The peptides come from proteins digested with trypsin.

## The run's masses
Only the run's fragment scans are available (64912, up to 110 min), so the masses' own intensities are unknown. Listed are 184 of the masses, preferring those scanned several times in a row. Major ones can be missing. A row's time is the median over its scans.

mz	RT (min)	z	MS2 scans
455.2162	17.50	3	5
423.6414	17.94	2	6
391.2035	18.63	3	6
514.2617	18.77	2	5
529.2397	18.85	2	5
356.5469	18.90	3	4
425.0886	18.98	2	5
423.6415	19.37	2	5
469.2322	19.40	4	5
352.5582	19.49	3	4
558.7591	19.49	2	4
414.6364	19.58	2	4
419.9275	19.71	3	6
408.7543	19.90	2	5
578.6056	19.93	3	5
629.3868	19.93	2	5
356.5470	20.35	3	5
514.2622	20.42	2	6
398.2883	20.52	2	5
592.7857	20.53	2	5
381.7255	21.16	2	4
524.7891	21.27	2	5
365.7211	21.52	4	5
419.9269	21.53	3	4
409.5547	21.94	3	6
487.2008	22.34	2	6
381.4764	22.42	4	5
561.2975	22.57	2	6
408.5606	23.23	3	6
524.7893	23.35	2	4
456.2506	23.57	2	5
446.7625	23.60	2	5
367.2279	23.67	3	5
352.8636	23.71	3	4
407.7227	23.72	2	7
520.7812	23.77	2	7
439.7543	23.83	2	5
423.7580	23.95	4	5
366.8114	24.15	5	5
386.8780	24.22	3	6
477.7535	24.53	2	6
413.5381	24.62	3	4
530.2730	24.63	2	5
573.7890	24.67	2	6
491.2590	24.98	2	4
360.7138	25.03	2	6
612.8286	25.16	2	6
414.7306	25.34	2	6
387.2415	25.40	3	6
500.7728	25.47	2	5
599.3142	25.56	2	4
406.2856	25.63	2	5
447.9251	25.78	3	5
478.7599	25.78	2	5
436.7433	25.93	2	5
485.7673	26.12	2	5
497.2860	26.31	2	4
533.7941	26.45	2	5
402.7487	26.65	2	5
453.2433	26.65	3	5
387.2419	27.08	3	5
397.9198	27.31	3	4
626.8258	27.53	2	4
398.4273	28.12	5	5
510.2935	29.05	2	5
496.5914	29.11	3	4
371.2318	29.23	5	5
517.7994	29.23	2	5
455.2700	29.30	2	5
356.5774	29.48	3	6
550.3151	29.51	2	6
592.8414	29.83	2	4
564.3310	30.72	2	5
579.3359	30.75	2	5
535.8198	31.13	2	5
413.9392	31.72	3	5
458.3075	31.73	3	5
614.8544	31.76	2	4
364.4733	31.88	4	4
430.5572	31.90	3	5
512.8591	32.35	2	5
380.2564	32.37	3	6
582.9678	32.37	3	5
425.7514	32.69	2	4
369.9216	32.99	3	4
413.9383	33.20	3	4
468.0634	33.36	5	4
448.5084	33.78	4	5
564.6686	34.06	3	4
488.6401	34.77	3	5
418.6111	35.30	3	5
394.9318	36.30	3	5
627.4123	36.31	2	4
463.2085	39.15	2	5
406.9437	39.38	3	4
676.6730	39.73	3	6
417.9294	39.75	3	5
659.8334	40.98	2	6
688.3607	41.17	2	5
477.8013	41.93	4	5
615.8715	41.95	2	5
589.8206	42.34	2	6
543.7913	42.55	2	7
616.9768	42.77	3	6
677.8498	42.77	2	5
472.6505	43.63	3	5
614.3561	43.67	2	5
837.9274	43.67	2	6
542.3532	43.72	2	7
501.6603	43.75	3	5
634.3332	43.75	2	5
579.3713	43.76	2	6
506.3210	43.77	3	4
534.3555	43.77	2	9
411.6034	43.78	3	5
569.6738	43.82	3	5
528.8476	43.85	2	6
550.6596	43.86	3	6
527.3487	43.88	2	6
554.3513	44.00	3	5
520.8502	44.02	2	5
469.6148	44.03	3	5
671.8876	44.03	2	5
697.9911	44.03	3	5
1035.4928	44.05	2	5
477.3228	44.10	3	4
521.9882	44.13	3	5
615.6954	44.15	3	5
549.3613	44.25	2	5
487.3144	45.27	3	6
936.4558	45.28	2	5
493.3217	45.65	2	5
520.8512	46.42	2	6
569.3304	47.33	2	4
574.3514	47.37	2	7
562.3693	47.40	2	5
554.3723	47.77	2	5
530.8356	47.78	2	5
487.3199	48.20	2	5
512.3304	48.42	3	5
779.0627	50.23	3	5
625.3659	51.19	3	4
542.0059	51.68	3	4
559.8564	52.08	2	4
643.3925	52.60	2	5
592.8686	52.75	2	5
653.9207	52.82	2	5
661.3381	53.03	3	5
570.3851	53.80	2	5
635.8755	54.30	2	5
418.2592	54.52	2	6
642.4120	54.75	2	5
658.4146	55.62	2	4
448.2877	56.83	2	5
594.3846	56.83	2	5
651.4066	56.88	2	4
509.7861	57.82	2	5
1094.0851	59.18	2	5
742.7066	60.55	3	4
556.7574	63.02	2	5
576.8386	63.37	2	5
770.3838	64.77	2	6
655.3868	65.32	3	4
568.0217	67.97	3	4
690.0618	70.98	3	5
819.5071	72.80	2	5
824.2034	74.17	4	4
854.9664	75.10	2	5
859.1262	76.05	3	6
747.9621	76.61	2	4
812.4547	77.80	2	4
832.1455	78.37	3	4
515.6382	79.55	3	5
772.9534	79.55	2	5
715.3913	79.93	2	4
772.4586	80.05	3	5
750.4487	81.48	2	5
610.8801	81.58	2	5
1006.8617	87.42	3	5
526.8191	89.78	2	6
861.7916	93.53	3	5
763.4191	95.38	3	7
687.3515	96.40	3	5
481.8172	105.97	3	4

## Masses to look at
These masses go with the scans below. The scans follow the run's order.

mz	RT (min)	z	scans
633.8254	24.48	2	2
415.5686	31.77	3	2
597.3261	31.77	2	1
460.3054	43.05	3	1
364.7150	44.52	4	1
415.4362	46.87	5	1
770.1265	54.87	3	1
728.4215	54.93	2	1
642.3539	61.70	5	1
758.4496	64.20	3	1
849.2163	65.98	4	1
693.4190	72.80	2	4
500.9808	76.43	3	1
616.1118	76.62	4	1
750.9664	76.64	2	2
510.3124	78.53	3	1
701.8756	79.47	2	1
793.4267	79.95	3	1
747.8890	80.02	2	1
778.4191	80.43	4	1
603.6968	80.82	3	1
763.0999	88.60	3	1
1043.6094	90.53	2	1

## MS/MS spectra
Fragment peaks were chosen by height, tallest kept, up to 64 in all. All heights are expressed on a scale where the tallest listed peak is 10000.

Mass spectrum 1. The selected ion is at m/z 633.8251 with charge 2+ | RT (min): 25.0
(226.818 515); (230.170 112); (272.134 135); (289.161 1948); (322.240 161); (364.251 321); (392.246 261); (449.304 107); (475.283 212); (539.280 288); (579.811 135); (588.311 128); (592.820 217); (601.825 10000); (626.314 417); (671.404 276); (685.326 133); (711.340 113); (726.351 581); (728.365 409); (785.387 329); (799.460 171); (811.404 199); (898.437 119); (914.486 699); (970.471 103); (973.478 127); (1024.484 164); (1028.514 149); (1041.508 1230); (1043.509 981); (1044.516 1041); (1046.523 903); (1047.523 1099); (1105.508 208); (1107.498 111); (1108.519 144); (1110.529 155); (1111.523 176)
Assignments:
  289.161 y3 +GGR
  728.365 y7
  392.246 b1 +[TMTpro]-S
  539.280 b2 +M[Oxidation]
  272.134 y3-NH3
  711.340 y7-NH3
  811.404 y8-CH4SO
  475.283 b2-CH4SO
  671.404 b4-CH4SO
  799.460 b5-CH4SO
  914.486 b6-CH4SO
  364.251 a1
  601.825 prec-CH4SO^2
Candidate: [TMTpro]-SM[Oxidation]PVQDGGR [0.90]

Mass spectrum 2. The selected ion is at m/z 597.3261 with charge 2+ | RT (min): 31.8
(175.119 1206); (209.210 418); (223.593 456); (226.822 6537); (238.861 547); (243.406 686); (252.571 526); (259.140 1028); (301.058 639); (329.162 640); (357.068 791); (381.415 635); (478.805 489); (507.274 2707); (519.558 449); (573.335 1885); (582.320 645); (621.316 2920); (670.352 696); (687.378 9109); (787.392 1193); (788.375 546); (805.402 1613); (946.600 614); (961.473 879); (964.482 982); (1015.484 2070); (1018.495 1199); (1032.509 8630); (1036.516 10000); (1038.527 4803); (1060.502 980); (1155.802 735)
Assignments:
  175.119 y1 +R
  573.335 y5
  687.378 y6 +N
  507.274 b2 +[TMTpro]-SD
  621.316 b3 +N
  805.402 b5 +PS
  259.140 y2-NH3
  670.352 y6-NH3
  787.392 b5-H2O
  788.375 b5-NH3
Candidate: [TMTpro]-SDNPSITR [0.98]

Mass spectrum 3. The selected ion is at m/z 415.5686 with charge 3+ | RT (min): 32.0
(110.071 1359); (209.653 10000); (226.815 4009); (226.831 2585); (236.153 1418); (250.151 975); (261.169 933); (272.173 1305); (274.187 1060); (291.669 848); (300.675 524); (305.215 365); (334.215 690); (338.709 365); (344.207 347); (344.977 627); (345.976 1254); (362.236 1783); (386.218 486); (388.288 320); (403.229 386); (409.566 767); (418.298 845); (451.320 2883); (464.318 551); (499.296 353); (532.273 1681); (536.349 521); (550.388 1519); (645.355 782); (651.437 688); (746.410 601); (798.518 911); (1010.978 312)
Assignments:
  274.187 y2 +VR
  403.229 y3 +E
  532.273 y4 +Q[Deamidated]
  645.355 y5 +I
  746.410 y6 +T
  362.236 b1 +[TMTpro]-G
  499.296 b2 +H
  250.151 b2^2
  300.675 b3^2 +T
  291.669 b3-H2O^2
  409.566 prec-H2O^3
  110.071 H immonium
  305.215 intact tag
Candidate: [TMTpro]-GHTIQ[Deamidated]EVR [0.99]

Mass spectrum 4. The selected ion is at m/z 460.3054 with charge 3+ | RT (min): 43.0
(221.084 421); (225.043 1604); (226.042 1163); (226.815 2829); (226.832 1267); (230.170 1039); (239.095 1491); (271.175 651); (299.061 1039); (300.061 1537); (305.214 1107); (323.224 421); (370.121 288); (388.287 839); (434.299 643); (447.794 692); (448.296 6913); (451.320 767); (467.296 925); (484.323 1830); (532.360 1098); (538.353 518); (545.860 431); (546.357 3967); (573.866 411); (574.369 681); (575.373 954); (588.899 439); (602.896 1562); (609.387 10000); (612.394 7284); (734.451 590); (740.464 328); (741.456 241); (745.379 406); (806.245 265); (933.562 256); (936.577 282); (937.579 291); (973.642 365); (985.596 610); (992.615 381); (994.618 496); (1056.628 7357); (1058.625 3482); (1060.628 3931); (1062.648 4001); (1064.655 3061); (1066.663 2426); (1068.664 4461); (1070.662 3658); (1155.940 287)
Assignments:
  484.323 y4
  973.642 y6 +GK[TMTpro]
  448.296 b3^2 +[TMTpro]-TGK[TMTpro]
  546.357 b5^2 +PV
  602.896 b6^2 +L
  271.175 y2-NH3
  467.296 y4-NH3
  305.214 intact tag
Candidate: [TMTpro]-TGK[TMTpro]PVLR [0.55]

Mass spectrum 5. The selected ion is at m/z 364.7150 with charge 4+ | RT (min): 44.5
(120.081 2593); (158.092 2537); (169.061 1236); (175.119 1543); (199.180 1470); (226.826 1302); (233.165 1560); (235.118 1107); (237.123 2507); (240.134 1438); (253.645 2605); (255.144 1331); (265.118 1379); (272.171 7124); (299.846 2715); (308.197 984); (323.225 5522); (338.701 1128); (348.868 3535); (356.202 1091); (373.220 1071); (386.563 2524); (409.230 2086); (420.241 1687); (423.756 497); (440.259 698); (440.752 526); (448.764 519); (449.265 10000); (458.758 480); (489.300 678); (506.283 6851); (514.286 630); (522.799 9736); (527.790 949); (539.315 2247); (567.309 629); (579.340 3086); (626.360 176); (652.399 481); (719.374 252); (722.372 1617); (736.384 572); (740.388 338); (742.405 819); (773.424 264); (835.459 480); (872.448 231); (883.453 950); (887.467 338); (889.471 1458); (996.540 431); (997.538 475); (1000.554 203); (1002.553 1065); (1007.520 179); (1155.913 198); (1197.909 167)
Assignments:
  175.119 y1 +R
  272.171 y2 +P
  409.230 y3 +H
  506.283 y4 +P
  253.645 y4^2
  740.388 y6 +FS
  158.092 y1-NH3
  255.144 y2-NH3
  722.372 y6-H2O
  835.459 y7-H2O
  120.081 F immonium
Candidate: [TMTpro]-NAIIFSPHPR [0.98]

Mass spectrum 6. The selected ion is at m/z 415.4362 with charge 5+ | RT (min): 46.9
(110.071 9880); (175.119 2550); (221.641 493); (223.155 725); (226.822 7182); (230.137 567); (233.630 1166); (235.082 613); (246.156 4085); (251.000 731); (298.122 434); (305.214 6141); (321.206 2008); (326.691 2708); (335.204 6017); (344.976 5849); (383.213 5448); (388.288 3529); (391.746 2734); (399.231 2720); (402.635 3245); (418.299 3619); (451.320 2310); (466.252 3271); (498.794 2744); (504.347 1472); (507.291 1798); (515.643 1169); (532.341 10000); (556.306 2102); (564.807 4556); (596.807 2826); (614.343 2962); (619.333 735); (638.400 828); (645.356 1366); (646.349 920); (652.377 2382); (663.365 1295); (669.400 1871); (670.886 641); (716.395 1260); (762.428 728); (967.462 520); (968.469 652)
Assignments:
  175.119 y1 +R
  246.156 y2 +A
  383.213 y3 +H
  596.807 y7^2
  418.299 b1 +[TMTpro]-L
  532.341 b2 +N
  669.400 b3 +H
  335.204 b3^2
  391.746 b4^2 +L
  498.794 b6^2 +VD
  556.306 b7^2 +D
  466.252 y4-CH4SO
  564.807 y7-CH4SO^2
  652.377 b3-NH3
  326.691 b3-NH3^2
  504.347 a2
  402.635 prec-CH4SO^5
  663.365 internal DDK[TMTpro]
  762.428 internal VDDK[TMTpro]
  110.071 H immonium
  305.214 intact tag
Candidate: [TMTpro]-LNHLVDDK[TMTpro]M[Oxidation]HAR [0.99]

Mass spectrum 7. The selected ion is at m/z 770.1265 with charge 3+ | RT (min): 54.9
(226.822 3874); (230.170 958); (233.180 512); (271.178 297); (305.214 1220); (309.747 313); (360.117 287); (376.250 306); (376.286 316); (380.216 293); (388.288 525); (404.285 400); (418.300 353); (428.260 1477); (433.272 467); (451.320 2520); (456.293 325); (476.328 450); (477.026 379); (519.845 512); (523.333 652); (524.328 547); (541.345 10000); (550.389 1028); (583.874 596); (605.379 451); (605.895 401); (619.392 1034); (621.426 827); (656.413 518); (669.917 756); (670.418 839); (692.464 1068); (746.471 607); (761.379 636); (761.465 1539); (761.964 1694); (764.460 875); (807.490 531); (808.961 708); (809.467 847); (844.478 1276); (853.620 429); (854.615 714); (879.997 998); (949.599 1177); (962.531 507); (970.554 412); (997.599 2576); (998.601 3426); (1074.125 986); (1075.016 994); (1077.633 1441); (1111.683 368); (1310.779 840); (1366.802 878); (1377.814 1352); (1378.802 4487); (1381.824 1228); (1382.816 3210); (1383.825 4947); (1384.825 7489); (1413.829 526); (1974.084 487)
Assignments:
  451.320 y1 +K[TMTpro]
  550.389 y2 +V
  621.426 y3 +A
  692.464 y4 +A
  807.490 y5 +D
  970.554 y6 +Y
  418.300 b1 +[TMTpro]-I
  476.328 b3^2 +K[TMTpro]T
  519.845 b4^2 +S
  583.874 b5^2 +Q
  619.392 b6^2 +A
  669.917 b7^2 +T
  808.961 b9^2 +YD
  844.478 b10^2 +A
  879.997 b11^2 +A
  764.460 prec-NH3^3
  305.214 intact tag
  670.418 b7^2 M+1
  809.467 b9^2 M+1
Candidate: [TMTpro]-IK[TMTpro]TSQATYDAAVK[TMTpro] [0.99]

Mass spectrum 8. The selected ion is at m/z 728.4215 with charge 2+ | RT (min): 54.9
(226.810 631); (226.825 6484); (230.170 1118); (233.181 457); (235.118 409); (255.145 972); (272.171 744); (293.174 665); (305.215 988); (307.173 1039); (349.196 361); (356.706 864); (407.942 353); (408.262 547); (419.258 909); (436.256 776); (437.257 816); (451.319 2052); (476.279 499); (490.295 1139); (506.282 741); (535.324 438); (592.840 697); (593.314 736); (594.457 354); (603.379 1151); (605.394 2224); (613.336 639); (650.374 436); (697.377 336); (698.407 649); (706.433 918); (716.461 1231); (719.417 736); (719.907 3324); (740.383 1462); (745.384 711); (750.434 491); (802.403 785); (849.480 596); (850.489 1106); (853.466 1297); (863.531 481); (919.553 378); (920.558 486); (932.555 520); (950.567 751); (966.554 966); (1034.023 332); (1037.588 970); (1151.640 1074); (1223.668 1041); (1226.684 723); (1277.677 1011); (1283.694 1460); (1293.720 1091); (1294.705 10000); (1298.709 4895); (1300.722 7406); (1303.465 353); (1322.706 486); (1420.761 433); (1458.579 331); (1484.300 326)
Same neutral mass as scan 5, in a different charge state, but 10 min later. The peaks in common include scan 5's y2, y4 and y6.
Assignments:
  272.171 y2 +PR
  506.282 y4 +PH
  593.314 y5 +S
  740.383 y6 +F
  853.466 y7 +I
  966.554 y8 +I
  1037.588 y9 +A
  419.258 b1 +[TMTpro]-N
  490.295 b2 +A
  603.379 b3 +I
  716.461 b4 +I
  863.531 b5 +F
  950.567 b6 +S
  592.840 b8^2 +PH
  255.145 y2-NH3
  932.555 b6-H2O
  719.417 prec-H2O^2
  719.907 prec-NH3^2
  305.215 intact tag
Candidate: [TMTpro]-NAIIFSPHPR [0.99]

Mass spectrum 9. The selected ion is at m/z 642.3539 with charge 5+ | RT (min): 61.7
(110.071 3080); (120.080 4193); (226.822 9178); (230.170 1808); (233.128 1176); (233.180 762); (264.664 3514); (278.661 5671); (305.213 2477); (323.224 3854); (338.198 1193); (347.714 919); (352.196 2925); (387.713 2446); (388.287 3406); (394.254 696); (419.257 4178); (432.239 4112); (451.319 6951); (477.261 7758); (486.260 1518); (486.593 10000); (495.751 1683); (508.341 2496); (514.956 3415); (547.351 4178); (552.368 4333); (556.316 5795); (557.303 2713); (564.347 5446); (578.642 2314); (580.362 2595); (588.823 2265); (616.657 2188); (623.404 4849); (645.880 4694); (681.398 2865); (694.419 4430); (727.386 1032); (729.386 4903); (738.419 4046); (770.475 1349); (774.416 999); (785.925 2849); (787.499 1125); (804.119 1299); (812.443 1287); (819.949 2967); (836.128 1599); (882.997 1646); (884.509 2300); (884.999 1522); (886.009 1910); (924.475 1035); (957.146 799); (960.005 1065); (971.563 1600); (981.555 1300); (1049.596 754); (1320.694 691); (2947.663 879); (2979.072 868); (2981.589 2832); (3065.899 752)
Assignments: none
Candidate: not identified

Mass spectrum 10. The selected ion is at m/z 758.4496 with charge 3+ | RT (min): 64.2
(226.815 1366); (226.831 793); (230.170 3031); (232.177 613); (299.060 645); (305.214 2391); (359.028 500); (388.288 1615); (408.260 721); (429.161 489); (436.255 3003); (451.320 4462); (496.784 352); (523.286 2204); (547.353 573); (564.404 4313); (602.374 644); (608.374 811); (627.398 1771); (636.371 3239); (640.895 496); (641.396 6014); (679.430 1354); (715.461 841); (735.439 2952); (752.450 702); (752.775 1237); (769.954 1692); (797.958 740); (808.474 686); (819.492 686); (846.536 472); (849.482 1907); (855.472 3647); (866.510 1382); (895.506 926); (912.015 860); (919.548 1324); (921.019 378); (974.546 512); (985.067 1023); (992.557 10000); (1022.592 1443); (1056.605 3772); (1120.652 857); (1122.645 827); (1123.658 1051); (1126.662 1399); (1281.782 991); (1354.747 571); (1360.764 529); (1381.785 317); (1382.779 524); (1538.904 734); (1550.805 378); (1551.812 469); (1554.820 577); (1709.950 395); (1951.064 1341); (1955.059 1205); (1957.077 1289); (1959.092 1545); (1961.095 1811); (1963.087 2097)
Assignments:
  451.320 y1 +K[TMTpro]
  564.404 y2 +I
  679.430 y3 +D
  808.474 y4 +E
  895.506 y5 +S
  992.557 y6 +P
  496.784 y6^2
  1538.904 y8 +NK[TMTpro]
  769.954 y8^2
  819.492 y9^2 +V
  919.548 y11^2 +SL
  436.255 b1 +[TMTpro]-M
  523.286 b2 +S
  636.371 b3 +L
  735.439 b4 +V
  849.482 b5 +N
  1281.782 b6 +K[TMTpro]
  641.396 b6^2
  797.958 b9^2 +PSE
  1709.950 b10 +D
  855.472 b10^2
  912.015 b11^2 +I
  974.546 y6-H2O
  408.260 a1
  608.374 a3
  752.450 prec-H2O^3
  752.775 prec-NH3^3
  429.161 internal PSED
  547.353 internal NK[TMTpro]
  305.214 intact tag
Candidate: [TMTpro]-MSLVNK[TMTpro]PSEDIK[TMTpro] [0.99]

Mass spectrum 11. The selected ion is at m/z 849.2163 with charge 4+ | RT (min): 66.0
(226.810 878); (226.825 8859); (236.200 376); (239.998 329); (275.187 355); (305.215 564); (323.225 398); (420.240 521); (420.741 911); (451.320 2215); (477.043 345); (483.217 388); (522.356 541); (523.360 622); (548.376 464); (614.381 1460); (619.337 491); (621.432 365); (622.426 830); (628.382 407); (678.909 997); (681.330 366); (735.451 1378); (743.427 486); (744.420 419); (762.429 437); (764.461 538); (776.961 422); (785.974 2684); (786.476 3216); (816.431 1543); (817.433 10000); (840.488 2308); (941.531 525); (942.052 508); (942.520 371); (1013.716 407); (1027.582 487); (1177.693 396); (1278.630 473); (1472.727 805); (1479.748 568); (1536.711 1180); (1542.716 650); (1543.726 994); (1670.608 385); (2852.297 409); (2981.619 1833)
Assignments:
  451.320 y1 +K[TMTpro]
  614.381 y2 +Y
  743.427 y3 +E
  840.488 y4 +P
  420.741 y4^2
  941.531 y5 +T
  628.382 b6^2
  678.909 b7^2 +T
  735.451 b8^2 +L
  785.974 b9^2 +T
  776.961 b9-H2O^2
  483.217 internal PNVGD
  305.215 intact tag
  786.476 b9^2 M+1
Candidate: [TMTpro]-K[TMTpro]GYIANTLTPNVGDANSQTPEYK[TMTpro] [0.90]

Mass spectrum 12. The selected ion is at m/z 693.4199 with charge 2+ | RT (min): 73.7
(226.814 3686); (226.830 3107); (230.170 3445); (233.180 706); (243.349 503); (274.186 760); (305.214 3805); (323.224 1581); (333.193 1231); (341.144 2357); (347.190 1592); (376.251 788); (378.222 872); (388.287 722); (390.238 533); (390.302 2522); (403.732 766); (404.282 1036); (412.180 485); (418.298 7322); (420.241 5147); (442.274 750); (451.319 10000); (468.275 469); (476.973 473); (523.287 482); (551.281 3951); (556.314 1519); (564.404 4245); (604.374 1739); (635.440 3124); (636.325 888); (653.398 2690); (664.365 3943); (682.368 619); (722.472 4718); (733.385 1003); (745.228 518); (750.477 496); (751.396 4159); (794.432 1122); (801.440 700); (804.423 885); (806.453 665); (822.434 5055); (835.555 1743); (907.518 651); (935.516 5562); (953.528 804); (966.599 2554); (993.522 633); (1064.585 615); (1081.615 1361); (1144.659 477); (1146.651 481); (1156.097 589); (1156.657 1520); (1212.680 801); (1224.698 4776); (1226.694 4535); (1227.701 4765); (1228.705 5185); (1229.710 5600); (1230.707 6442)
Assignments:
  451.319 y1 +K[TMTpro]
  564.404 y2 +L
  635.440 y3 +A
  722.472 y4 +S
  835.555 y5 +L
  966.599 y6 +M
  420.241 b1 +[TMTpro]-D
  551.281 b2 +M
  664.365 b3 +L
  751.396 b4 +S
  822.434 b5 +A
  935.516 b6 +L
  733.385 b4-H2O
  804.423 b5-H2O
  523.287 a2
  907.518 a6
  305.214 intact tag
Candidate: [TMTpro]-DMLSALK[TMTpro] [0.99]

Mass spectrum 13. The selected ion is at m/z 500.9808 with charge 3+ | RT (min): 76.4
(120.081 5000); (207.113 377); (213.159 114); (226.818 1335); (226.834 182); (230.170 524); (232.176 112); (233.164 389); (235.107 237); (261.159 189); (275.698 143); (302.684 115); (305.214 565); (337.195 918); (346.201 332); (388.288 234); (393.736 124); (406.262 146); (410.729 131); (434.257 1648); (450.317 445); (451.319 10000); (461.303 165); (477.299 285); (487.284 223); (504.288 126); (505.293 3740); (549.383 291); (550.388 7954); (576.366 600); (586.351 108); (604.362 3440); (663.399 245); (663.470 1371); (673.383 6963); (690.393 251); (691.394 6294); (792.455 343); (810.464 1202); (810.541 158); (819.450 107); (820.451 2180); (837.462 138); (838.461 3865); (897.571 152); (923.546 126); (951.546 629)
Assignments:
  451.319 y1 +K[TMTpro]
  550.388 y2 +V
  275.698 y2^2
  663.470 y3 +L
  810.541 y4 +F
  897.571 y5 +S
  434.257 b1 +[TMTpro]-E
  505.293 b2 +A
  604.362 b3 +V
  691.394 b4 +S
  838.461 b5 +F
  951.546 b6 +L
  487.284 b2-H2O
  586.351 b3-H2O
  673.383 b4-H2O
  820.451 b5-H2O
  406.262 a1
  477.299 a2
  576.366 a3
  663.399 a4
  810.464 a5
  923.546 a6
  207.113 internal SF-CO
  213.159 internal LV
  233.164 internal FL-CO
  235.107 internal SF
  261.159 internal FL
  120.081 F immonium
  305.214 intact tag
Candidate: [TMTpro]-EAVSFLVK[TMTpro] [0.99]

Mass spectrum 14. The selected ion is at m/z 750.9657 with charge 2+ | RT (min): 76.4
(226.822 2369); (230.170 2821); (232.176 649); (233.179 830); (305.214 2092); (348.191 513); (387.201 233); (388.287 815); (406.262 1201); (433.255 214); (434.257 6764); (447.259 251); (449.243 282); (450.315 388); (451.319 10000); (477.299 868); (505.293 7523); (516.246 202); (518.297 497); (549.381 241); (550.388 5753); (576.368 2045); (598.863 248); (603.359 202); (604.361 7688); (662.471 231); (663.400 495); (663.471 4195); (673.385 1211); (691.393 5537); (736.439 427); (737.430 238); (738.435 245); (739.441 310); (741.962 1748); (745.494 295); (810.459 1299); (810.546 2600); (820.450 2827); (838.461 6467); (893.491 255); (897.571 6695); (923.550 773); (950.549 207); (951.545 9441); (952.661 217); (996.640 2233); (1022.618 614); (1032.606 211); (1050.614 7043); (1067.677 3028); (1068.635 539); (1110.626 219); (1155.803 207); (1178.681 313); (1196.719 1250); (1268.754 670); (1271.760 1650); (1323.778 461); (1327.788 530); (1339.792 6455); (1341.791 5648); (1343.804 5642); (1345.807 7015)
Same neutral mass as scan 13, in a different charge state and at about the same time. The peaks in common include that scan's b4, b5, b6, y1, y2, y3, y4 and y5.
Assignments:
  451.319 y1 +K[TMTpro]
  550.388 y2 +V
  663.471 y3 +L
  810.546 y4 +F
  897.571 y5 +S
  996.640 y6 +V
  1067.677 y7 +A
  434.257 b1 +[TMTpro]-E
  505.293 b2 +A
  604.361 b3 +V
  691.393 b4 +S
  838.461 b5 +F
  951.545 b6 +L
  1050.614 b7 +V
  673.385 b4-H2O
  820.450 b5-H2O
  1032.606 b7-H2O
  406.262 a1
  477.299 a2
  576.368 a3
  663.400 a4
  923.550 a6
  1022.618 a7
  741.962 prec-H2O^2
  348.191 internal SFL
  447.259 internal VSFL
  305.214 intact tag
Candidate: [TMTpro]-EAVSFLVK[TMTpro] [0.99]

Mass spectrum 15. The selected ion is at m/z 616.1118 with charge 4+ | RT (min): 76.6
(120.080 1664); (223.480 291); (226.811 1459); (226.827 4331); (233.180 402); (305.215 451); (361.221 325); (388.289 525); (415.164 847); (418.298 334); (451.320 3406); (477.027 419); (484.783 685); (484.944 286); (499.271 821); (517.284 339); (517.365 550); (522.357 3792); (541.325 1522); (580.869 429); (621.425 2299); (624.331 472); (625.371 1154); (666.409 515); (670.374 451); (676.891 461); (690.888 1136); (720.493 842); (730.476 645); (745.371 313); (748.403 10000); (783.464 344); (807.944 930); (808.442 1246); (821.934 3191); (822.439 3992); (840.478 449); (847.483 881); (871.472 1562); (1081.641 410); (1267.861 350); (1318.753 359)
Assignments:
  451.320 y1 +K[TMTpro]
  522.357 y2 +A
  621.425 y3 +V
  720.493 y4 +V
  418.298 b1 +[TMTpro]-L
  484.783 b5^2
  1081.641 b6 +L
  541.325 b6^2
  361.221 b6^3
  625.371 b8^2 +PA
  690.888 b9^2 +M
  748.403 b10^2 +D
  499.271 b10^3
  821.934 b11^2 +F
  871.472 b12^2 +V
  415.164 internal PAMD
  120.080 F immonium
  305.215 intact tag
  822.439 b11^2 M+1
Candidate: [TMTpro]-LRQHELPAMDFVVVAK[TMTpro] [0.99]

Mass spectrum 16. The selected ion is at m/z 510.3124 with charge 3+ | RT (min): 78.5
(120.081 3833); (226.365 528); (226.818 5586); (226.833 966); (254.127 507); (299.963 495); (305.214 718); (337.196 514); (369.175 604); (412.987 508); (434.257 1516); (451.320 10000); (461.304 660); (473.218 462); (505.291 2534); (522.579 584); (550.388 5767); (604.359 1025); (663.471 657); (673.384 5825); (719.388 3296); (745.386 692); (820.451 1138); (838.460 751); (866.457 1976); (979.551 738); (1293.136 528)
Against scan 13, this peptide measures about 27.99 Da heavier. Shared peaks include scan 13's b1, b2, b3, y1, y2 and y3. Shifted by that mass: that scan's b4 to 719.388, b5 to 866.457.
Assignments:
  451.320 y1 +K[TMTpro]
  550.388 y2 +V
  663.471 y3 +L
  434.257 b1 +[TMTpro]-E
  505.291 b2 +A
  604.359 b3 +V
  719.388 b4 +S[Formyl]
  866.457 b5 +F
  838.460 a5
  120.081 F immonium
  305.214 intact tag
Candidate: [TMTpro]-EAVS[Formyl]FLVK[TMTpro] [0.90]

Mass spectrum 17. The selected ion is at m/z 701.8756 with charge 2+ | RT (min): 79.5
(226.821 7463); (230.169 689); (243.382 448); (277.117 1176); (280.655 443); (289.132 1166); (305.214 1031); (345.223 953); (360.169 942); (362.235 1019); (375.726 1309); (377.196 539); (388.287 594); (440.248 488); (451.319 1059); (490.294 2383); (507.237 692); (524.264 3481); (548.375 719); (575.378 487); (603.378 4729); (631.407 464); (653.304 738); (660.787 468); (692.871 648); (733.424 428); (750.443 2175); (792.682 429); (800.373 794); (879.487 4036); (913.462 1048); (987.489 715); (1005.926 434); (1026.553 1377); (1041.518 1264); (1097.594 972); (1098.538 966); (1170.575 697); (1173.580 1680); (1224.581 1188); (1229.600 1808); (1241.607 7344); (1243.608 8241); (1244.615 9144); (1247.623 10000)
Assignments:
  377.196 y3 +AMR
  524.264 y4 +F
  653.304 y5 +E
  800.373 y6 +F
  913.462 y7 +I
  1041.518 y8 +Q
  362.235 b1 +[TMTpro]-G
  490.294 b2 +Q
  603.378 b3 +I
  750.443 b4 +F
  879.487 b5 +E
  1026.553 b6 +F
  1097.594 b7 +A
  289.132 y2-NH3
  360.169 y3-NH3
  507.237 y4-NH3
  733.424 b4-NH3
  575.378 a3
  692.871 prec-H2O^2
  305.214 intact tag
Candidate: [TMTpro]-GQIFEFAMR [0.99]

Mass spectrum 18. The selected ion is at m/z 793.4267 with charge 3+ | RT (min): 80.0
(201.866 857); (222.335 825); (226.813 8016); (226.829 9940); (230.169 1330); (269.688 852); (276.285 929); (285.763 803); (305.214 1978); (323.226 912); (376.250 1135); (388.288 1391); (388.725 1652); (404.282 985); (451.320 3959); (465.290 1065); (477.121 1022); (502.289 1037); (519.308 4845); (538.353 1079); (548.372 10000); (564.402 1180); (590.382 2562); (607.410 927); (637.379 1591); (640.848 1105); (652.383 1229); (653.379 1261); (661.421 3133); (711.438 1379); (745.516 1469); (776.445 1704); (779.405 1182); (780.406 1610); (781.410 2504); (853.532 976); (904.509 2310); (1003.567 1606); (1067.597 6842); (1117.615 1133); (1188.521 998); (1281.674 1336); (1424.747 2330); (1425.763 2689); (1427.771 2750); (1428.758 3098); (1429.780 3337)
Assignments:
  451.320 y1 +K[TMTpro]
  548.372 y2 +P
  711.438 y3 +Y
  376.250 b1 +[TMTpro]-A
  590.382 b3 +TL
  661.421 b4 +A
  776.445 b5 +D
  904.509 b6 +Q
  1003.567 b7 +V
  1117.615 b8 +N
  305.214 intact tag
Candidate: [TMTpro]-ATLADQVNYWSNYPK[TMTpro] [0.99]

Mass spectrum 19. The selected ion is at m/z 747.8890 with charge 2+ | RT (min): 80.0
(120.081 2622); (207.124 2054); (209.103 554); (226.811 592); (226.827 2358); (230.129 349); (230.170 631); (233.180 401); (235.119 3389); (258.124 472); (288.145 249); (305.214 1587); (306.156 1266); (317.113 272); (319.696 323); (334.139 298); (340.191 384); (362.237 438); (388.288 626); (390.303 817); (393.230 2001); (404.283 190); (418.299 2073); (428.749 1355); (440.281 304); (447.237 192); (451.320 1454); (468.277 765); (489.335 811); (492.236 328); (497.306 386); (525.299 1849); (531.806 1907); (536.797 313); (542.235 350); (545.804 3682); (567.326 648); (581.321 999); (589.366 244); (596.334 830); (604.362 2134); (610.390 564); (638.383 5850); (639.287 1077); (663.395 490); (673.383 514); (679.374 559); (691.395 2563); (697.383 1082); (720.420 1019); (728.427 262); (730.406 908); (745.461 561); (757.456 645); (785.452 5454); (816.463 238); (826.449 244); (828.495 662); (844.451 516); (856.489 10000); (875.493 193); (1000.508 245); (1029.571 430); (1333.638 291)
Assignments:
  334.139 y2 +WE
  542.235 y4 +HA
  639.287 y5 +P
  362.237 b1 +[TMTpro]-G
  525.299 b2 +Y
  638.383 b3 +L
  785.452 b4 +F
  856.489 b5 +A
  545.804 b7^2 +PH
  581.321 b8^2 +A
  536.797 b7-H2O^2
  497.306 a2
  610.390 a3
  757.456 a4
  828.495 a5
  207.124 internal PH-CO
  209.103 internal HA
  230.129 internal AW-CO
  235.119 internal PH
  258.124 internal AW
  306.156 internal APH
  492.236 internal PHAW
  120.081 F immonium
  305.214 intact tag
Candidate: [TMTpro]-GYLFAPHAWE [0.99]

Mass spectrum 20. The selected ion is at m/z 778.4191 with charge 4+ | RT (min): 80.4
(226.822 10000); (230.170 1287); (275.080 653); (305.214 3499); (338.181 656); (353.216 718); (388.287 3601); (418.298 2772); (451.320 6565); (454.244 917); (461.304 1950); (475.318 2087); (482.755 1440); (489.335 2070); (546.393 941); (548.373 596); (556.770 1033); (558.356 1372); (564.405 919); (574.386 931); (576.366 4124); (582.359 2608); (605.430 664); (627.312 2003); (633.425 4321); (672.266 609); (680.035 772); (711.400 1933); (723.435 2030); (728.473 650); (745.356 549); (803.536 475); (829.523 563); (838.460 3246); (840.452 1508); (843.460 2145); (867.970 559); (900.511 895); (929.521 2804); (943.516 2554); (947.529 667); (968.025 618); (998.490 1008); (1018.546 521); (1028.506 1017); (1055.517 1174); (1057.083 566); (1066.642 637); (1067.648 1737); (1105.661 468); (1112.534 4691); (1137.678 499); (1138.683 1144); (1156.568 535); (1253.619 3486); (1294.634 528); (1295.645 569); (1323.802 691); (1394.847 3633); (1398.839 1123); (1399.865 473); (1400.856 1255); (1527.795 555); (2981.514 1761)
Assignments:
  451.320 y1 +K[TMTpro]
  582.359 y2 +M
  711.400 y3 +E
  1028.506 y6 +GME
  1156.568 y8 +GA
  1253.619 y9 +P
  627.312 y9^2
  843.460 y10^2 +K[TMTpro]
  943.516 y12^2 +SI
  1057.083 y15^2 +GGI
  475.318 b2 +[TMTpro]-GL
  576.366 b3 +T
  723.435 b4 +F
  838.460 b5 +D
  998.490 b6 +C[Carbamidomethyl]
  1055.517 b7 +G
  1112.534 b8 +G
  929.521 b12^2
  558.356 b3-H2O
  1294.634 b10-H2O
  548.373 a3
  275.080 internal C[Carbamidomethyl]GG
  546.393 internal IK[TMTpro]
  633.425 internal SIK[TMTpro]
  305.214 intact tag
  1295.645 b10-H2O M+1
Candidate: [TMTpro]-GLTFDC[Carbamidomethyl]GGISIK[TMTpro]PGAGMEEMK[TMTpro] [0.99]

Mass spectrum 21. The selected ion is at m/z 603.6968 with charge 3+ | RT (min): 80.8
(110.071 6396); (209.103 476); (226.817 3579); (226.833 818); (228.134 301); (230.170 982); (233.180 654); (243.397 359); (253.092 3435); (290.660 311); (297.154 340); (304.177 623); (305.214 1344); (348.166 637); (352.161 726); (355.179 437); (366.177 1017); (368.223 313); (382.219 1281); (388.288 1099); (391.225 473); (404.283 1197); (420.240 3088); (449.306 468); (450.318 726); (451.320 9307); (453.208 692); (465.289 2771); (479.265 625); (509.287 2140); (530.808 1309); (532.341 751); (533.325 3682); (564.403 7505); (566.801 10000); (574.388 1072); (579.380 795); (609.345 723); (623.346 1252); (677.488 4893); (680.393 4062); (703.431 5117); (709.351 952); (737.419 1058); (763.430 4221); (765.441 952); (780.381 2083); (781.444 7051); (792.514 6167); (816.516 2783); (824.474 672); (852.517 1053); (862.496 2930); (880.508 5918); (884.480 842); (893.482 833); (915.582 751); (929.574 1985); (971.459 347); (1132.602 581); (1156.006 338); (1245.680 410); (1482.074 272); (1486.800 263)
Assignments:
  451.320 y1 +K[TMTpro]
  564.403 y2 +L
  677.488 y3 +I
  792.514 y4 +D
  929.574 y5 +H
  465.289 y5^2
  420.240 b1 +[TMTpro]-D
  533.325 b2 +I
  680.393 b3 +F
  781.444 b4 +T
  880.508 b5 +V
  509.287 b6^2 +H
  1132.602 b7 +D
  566.801 b7^2
  1245.680 b8 +I
  623.346 b8^2
  763.430 b4-H2O
  862.496 b5-H2O
  852.517 a5
  253.092 internal HD
  352.161 internal VHD
  366.177 internal HDI
  453.208 internal TVHD
  110.071 H immonium
  305.214 intact tag
Candidate: [TMTpro]-DIFTVHDILK[TMTpro] [0.99]

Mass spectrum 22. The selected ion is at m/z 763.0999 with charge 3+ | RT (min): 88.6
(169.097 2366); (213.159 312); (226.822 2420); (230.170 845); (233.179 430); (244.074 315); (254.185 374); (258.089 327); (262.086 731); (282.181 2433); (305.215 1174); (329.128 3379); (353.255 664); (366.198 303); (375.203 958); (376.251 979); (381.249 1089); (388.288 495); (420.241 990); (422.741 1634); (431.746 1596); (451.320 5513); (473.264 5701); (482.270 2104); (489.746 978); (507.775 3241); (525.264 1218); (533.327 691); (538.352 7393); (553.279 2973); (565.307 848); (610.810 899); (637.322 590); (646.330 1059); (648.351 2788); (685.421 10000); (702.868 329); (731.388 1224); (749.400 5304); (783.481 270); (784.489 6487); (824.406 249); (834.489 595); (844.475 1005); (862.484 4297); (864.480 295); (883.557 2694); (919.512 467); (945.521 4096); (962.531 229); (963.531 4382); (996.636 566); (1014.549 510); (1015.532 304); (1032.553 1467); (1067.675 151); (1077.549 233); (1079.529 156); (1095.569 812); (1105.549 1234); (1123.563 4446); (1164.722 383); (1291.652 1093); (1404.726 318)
Assignments:
  451.320 y1 +K[TMTpro]
  538.352 y2 +S
  685.421 y3 +F
  784.489 y4 +V
  883.557 y5 +V
  996.636 y6 +L
  1067.675 y7 +A
  1164.722 y8 +P
  420.241 b1 +[TMTpro]-D
  533.327 b2 +I
  648.351 b3 +D
  749.400 b4 +T
  862.484 b5 +L
  963.531 b6 +T
  1123.563 b7 +C[Carbamidomethyl]
  1291.652 b9 +PA
  1404.726 b10 +L
  731.388 b4-H2O
  844.475 b5-H2O
  945.521 b6-H2O
  1105.549 b7-H2O
  834.489 a5
  1095.569 a7
  169.097 internal PA
  213.159 internal LV
  244.074 internal TC[Carbamidomethyl]-H2O
  258.089 internal C[Carbamidomethyl]P
  262.086 internal TC[Carbamidomethyl]
  282.181 internal PAL
  329.128 internal C[Carbamidomethyl]PA
  381.249 internal PALV
  305.215 intact tag
Candidate: [TMTpro]-DIDTLTC[Carbamidomethyl]PALVVFSK[TMTpro] [0.99]

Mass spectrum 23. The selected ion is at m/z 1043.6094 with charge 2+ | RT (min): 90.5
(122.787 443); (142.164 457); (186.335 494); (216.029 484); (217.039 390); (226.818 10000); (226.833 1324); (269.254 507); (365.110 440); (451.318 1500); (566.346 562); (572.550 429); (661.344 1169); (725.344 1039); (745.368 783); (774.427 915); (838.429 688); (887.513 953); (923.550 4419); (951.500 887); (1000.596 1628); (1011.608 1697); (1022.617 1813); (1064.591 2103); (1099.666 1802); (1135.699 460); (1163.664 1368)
Assignments:
  451.318 y1 +K[TMTpro]
  566.346 y2 +D
  923.550 y5 +PFI
  1022.617 y6 +V
  1135.699 y7 +I
  725.344 b4
  838.429 b5 +L
  1064.591 b7 +LI
  1163.664 b8 +V
  661.344 b4-CH4SO
  774.427 b5-CH4SO
  887.513 b6-CH4SO
  1000.596 b7-CH4SO
  1099.666 b8-CH4SO
  1011.608 prec-CH4SO^2
Candidate: [TMTpro]-M[Oxidation]SADLLIVPFIDK[TMTpro] [0.99]

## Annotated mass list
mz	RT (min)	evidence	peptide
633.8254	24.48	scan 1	[TMTpro]-SM[Oxidation]PVQDGGR
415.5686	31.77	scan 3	[TMTpro]-GHTIQ[Deamidated]EVR
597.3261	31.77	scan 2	[TMTpro]-SDNPSITR
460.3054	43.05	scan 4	[TMTpro]-TGK[TMTpro]PVLR (uncertain)
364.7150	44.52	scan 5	[TMTpro]-NAIIFSPHPR
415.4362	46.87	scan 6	[TMTpro]-LNHLVDDK[TMTpro]M[Oxidation]HAR
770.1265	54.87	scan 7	[TMTpro]-IK[TMTpro]TSQATYDAAVK[TMTpro]
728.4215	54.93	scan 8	[TMTpro]-NAIIFSPHPR
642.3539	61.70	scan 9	unknown
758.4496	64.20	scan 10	[TMTpro]-MSLVNK[TMTpro]PSEDIK[TMTpro]
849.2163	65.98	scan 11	[TMTpro]-K[TMTpro]GYIANTLTPNVGDANSQTPEYK[TMTpro]
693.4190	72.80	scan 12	[TMTpro]-DMLSALK[TMTpro]
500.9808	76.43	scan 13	[TMTpro]-EAVSFLVK[TMTpro]
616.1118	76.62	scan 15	[TMTpro]-LRQHELPAMDFVVVAK[TMTpro]
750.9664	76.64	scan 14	[TMTpro]-EAVSFLVK[TMTpro]
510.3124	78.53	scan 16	[TMTpro]-EAVS[Formyl]FLVK[TMTpro]
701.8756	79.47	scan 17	[TMTpro]-GQIFEFAMR
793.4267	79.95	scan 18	[TMTpro]-ATLADQVNYWSNYPK[TMTpro]
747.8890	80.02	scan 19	[TMTpro]-GYLFAPHAWE
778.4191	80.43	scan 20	[TMTpro]-GLTFDC[Carbamidomethyl]GGISIK[TMTpro]PGAGMEEMK[TMTpro]
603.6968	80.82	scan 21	[TMTpro]-DIFTVHDILK[TMTpro]
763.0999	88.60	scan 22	[TMTpro]-DIDTLTC[Carbamidomethyl]PALVVFSK[TMTpro]
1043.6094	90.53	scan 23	[TMTpro]-M[Oxidation]SADLLIVPFIDK[TMTpro]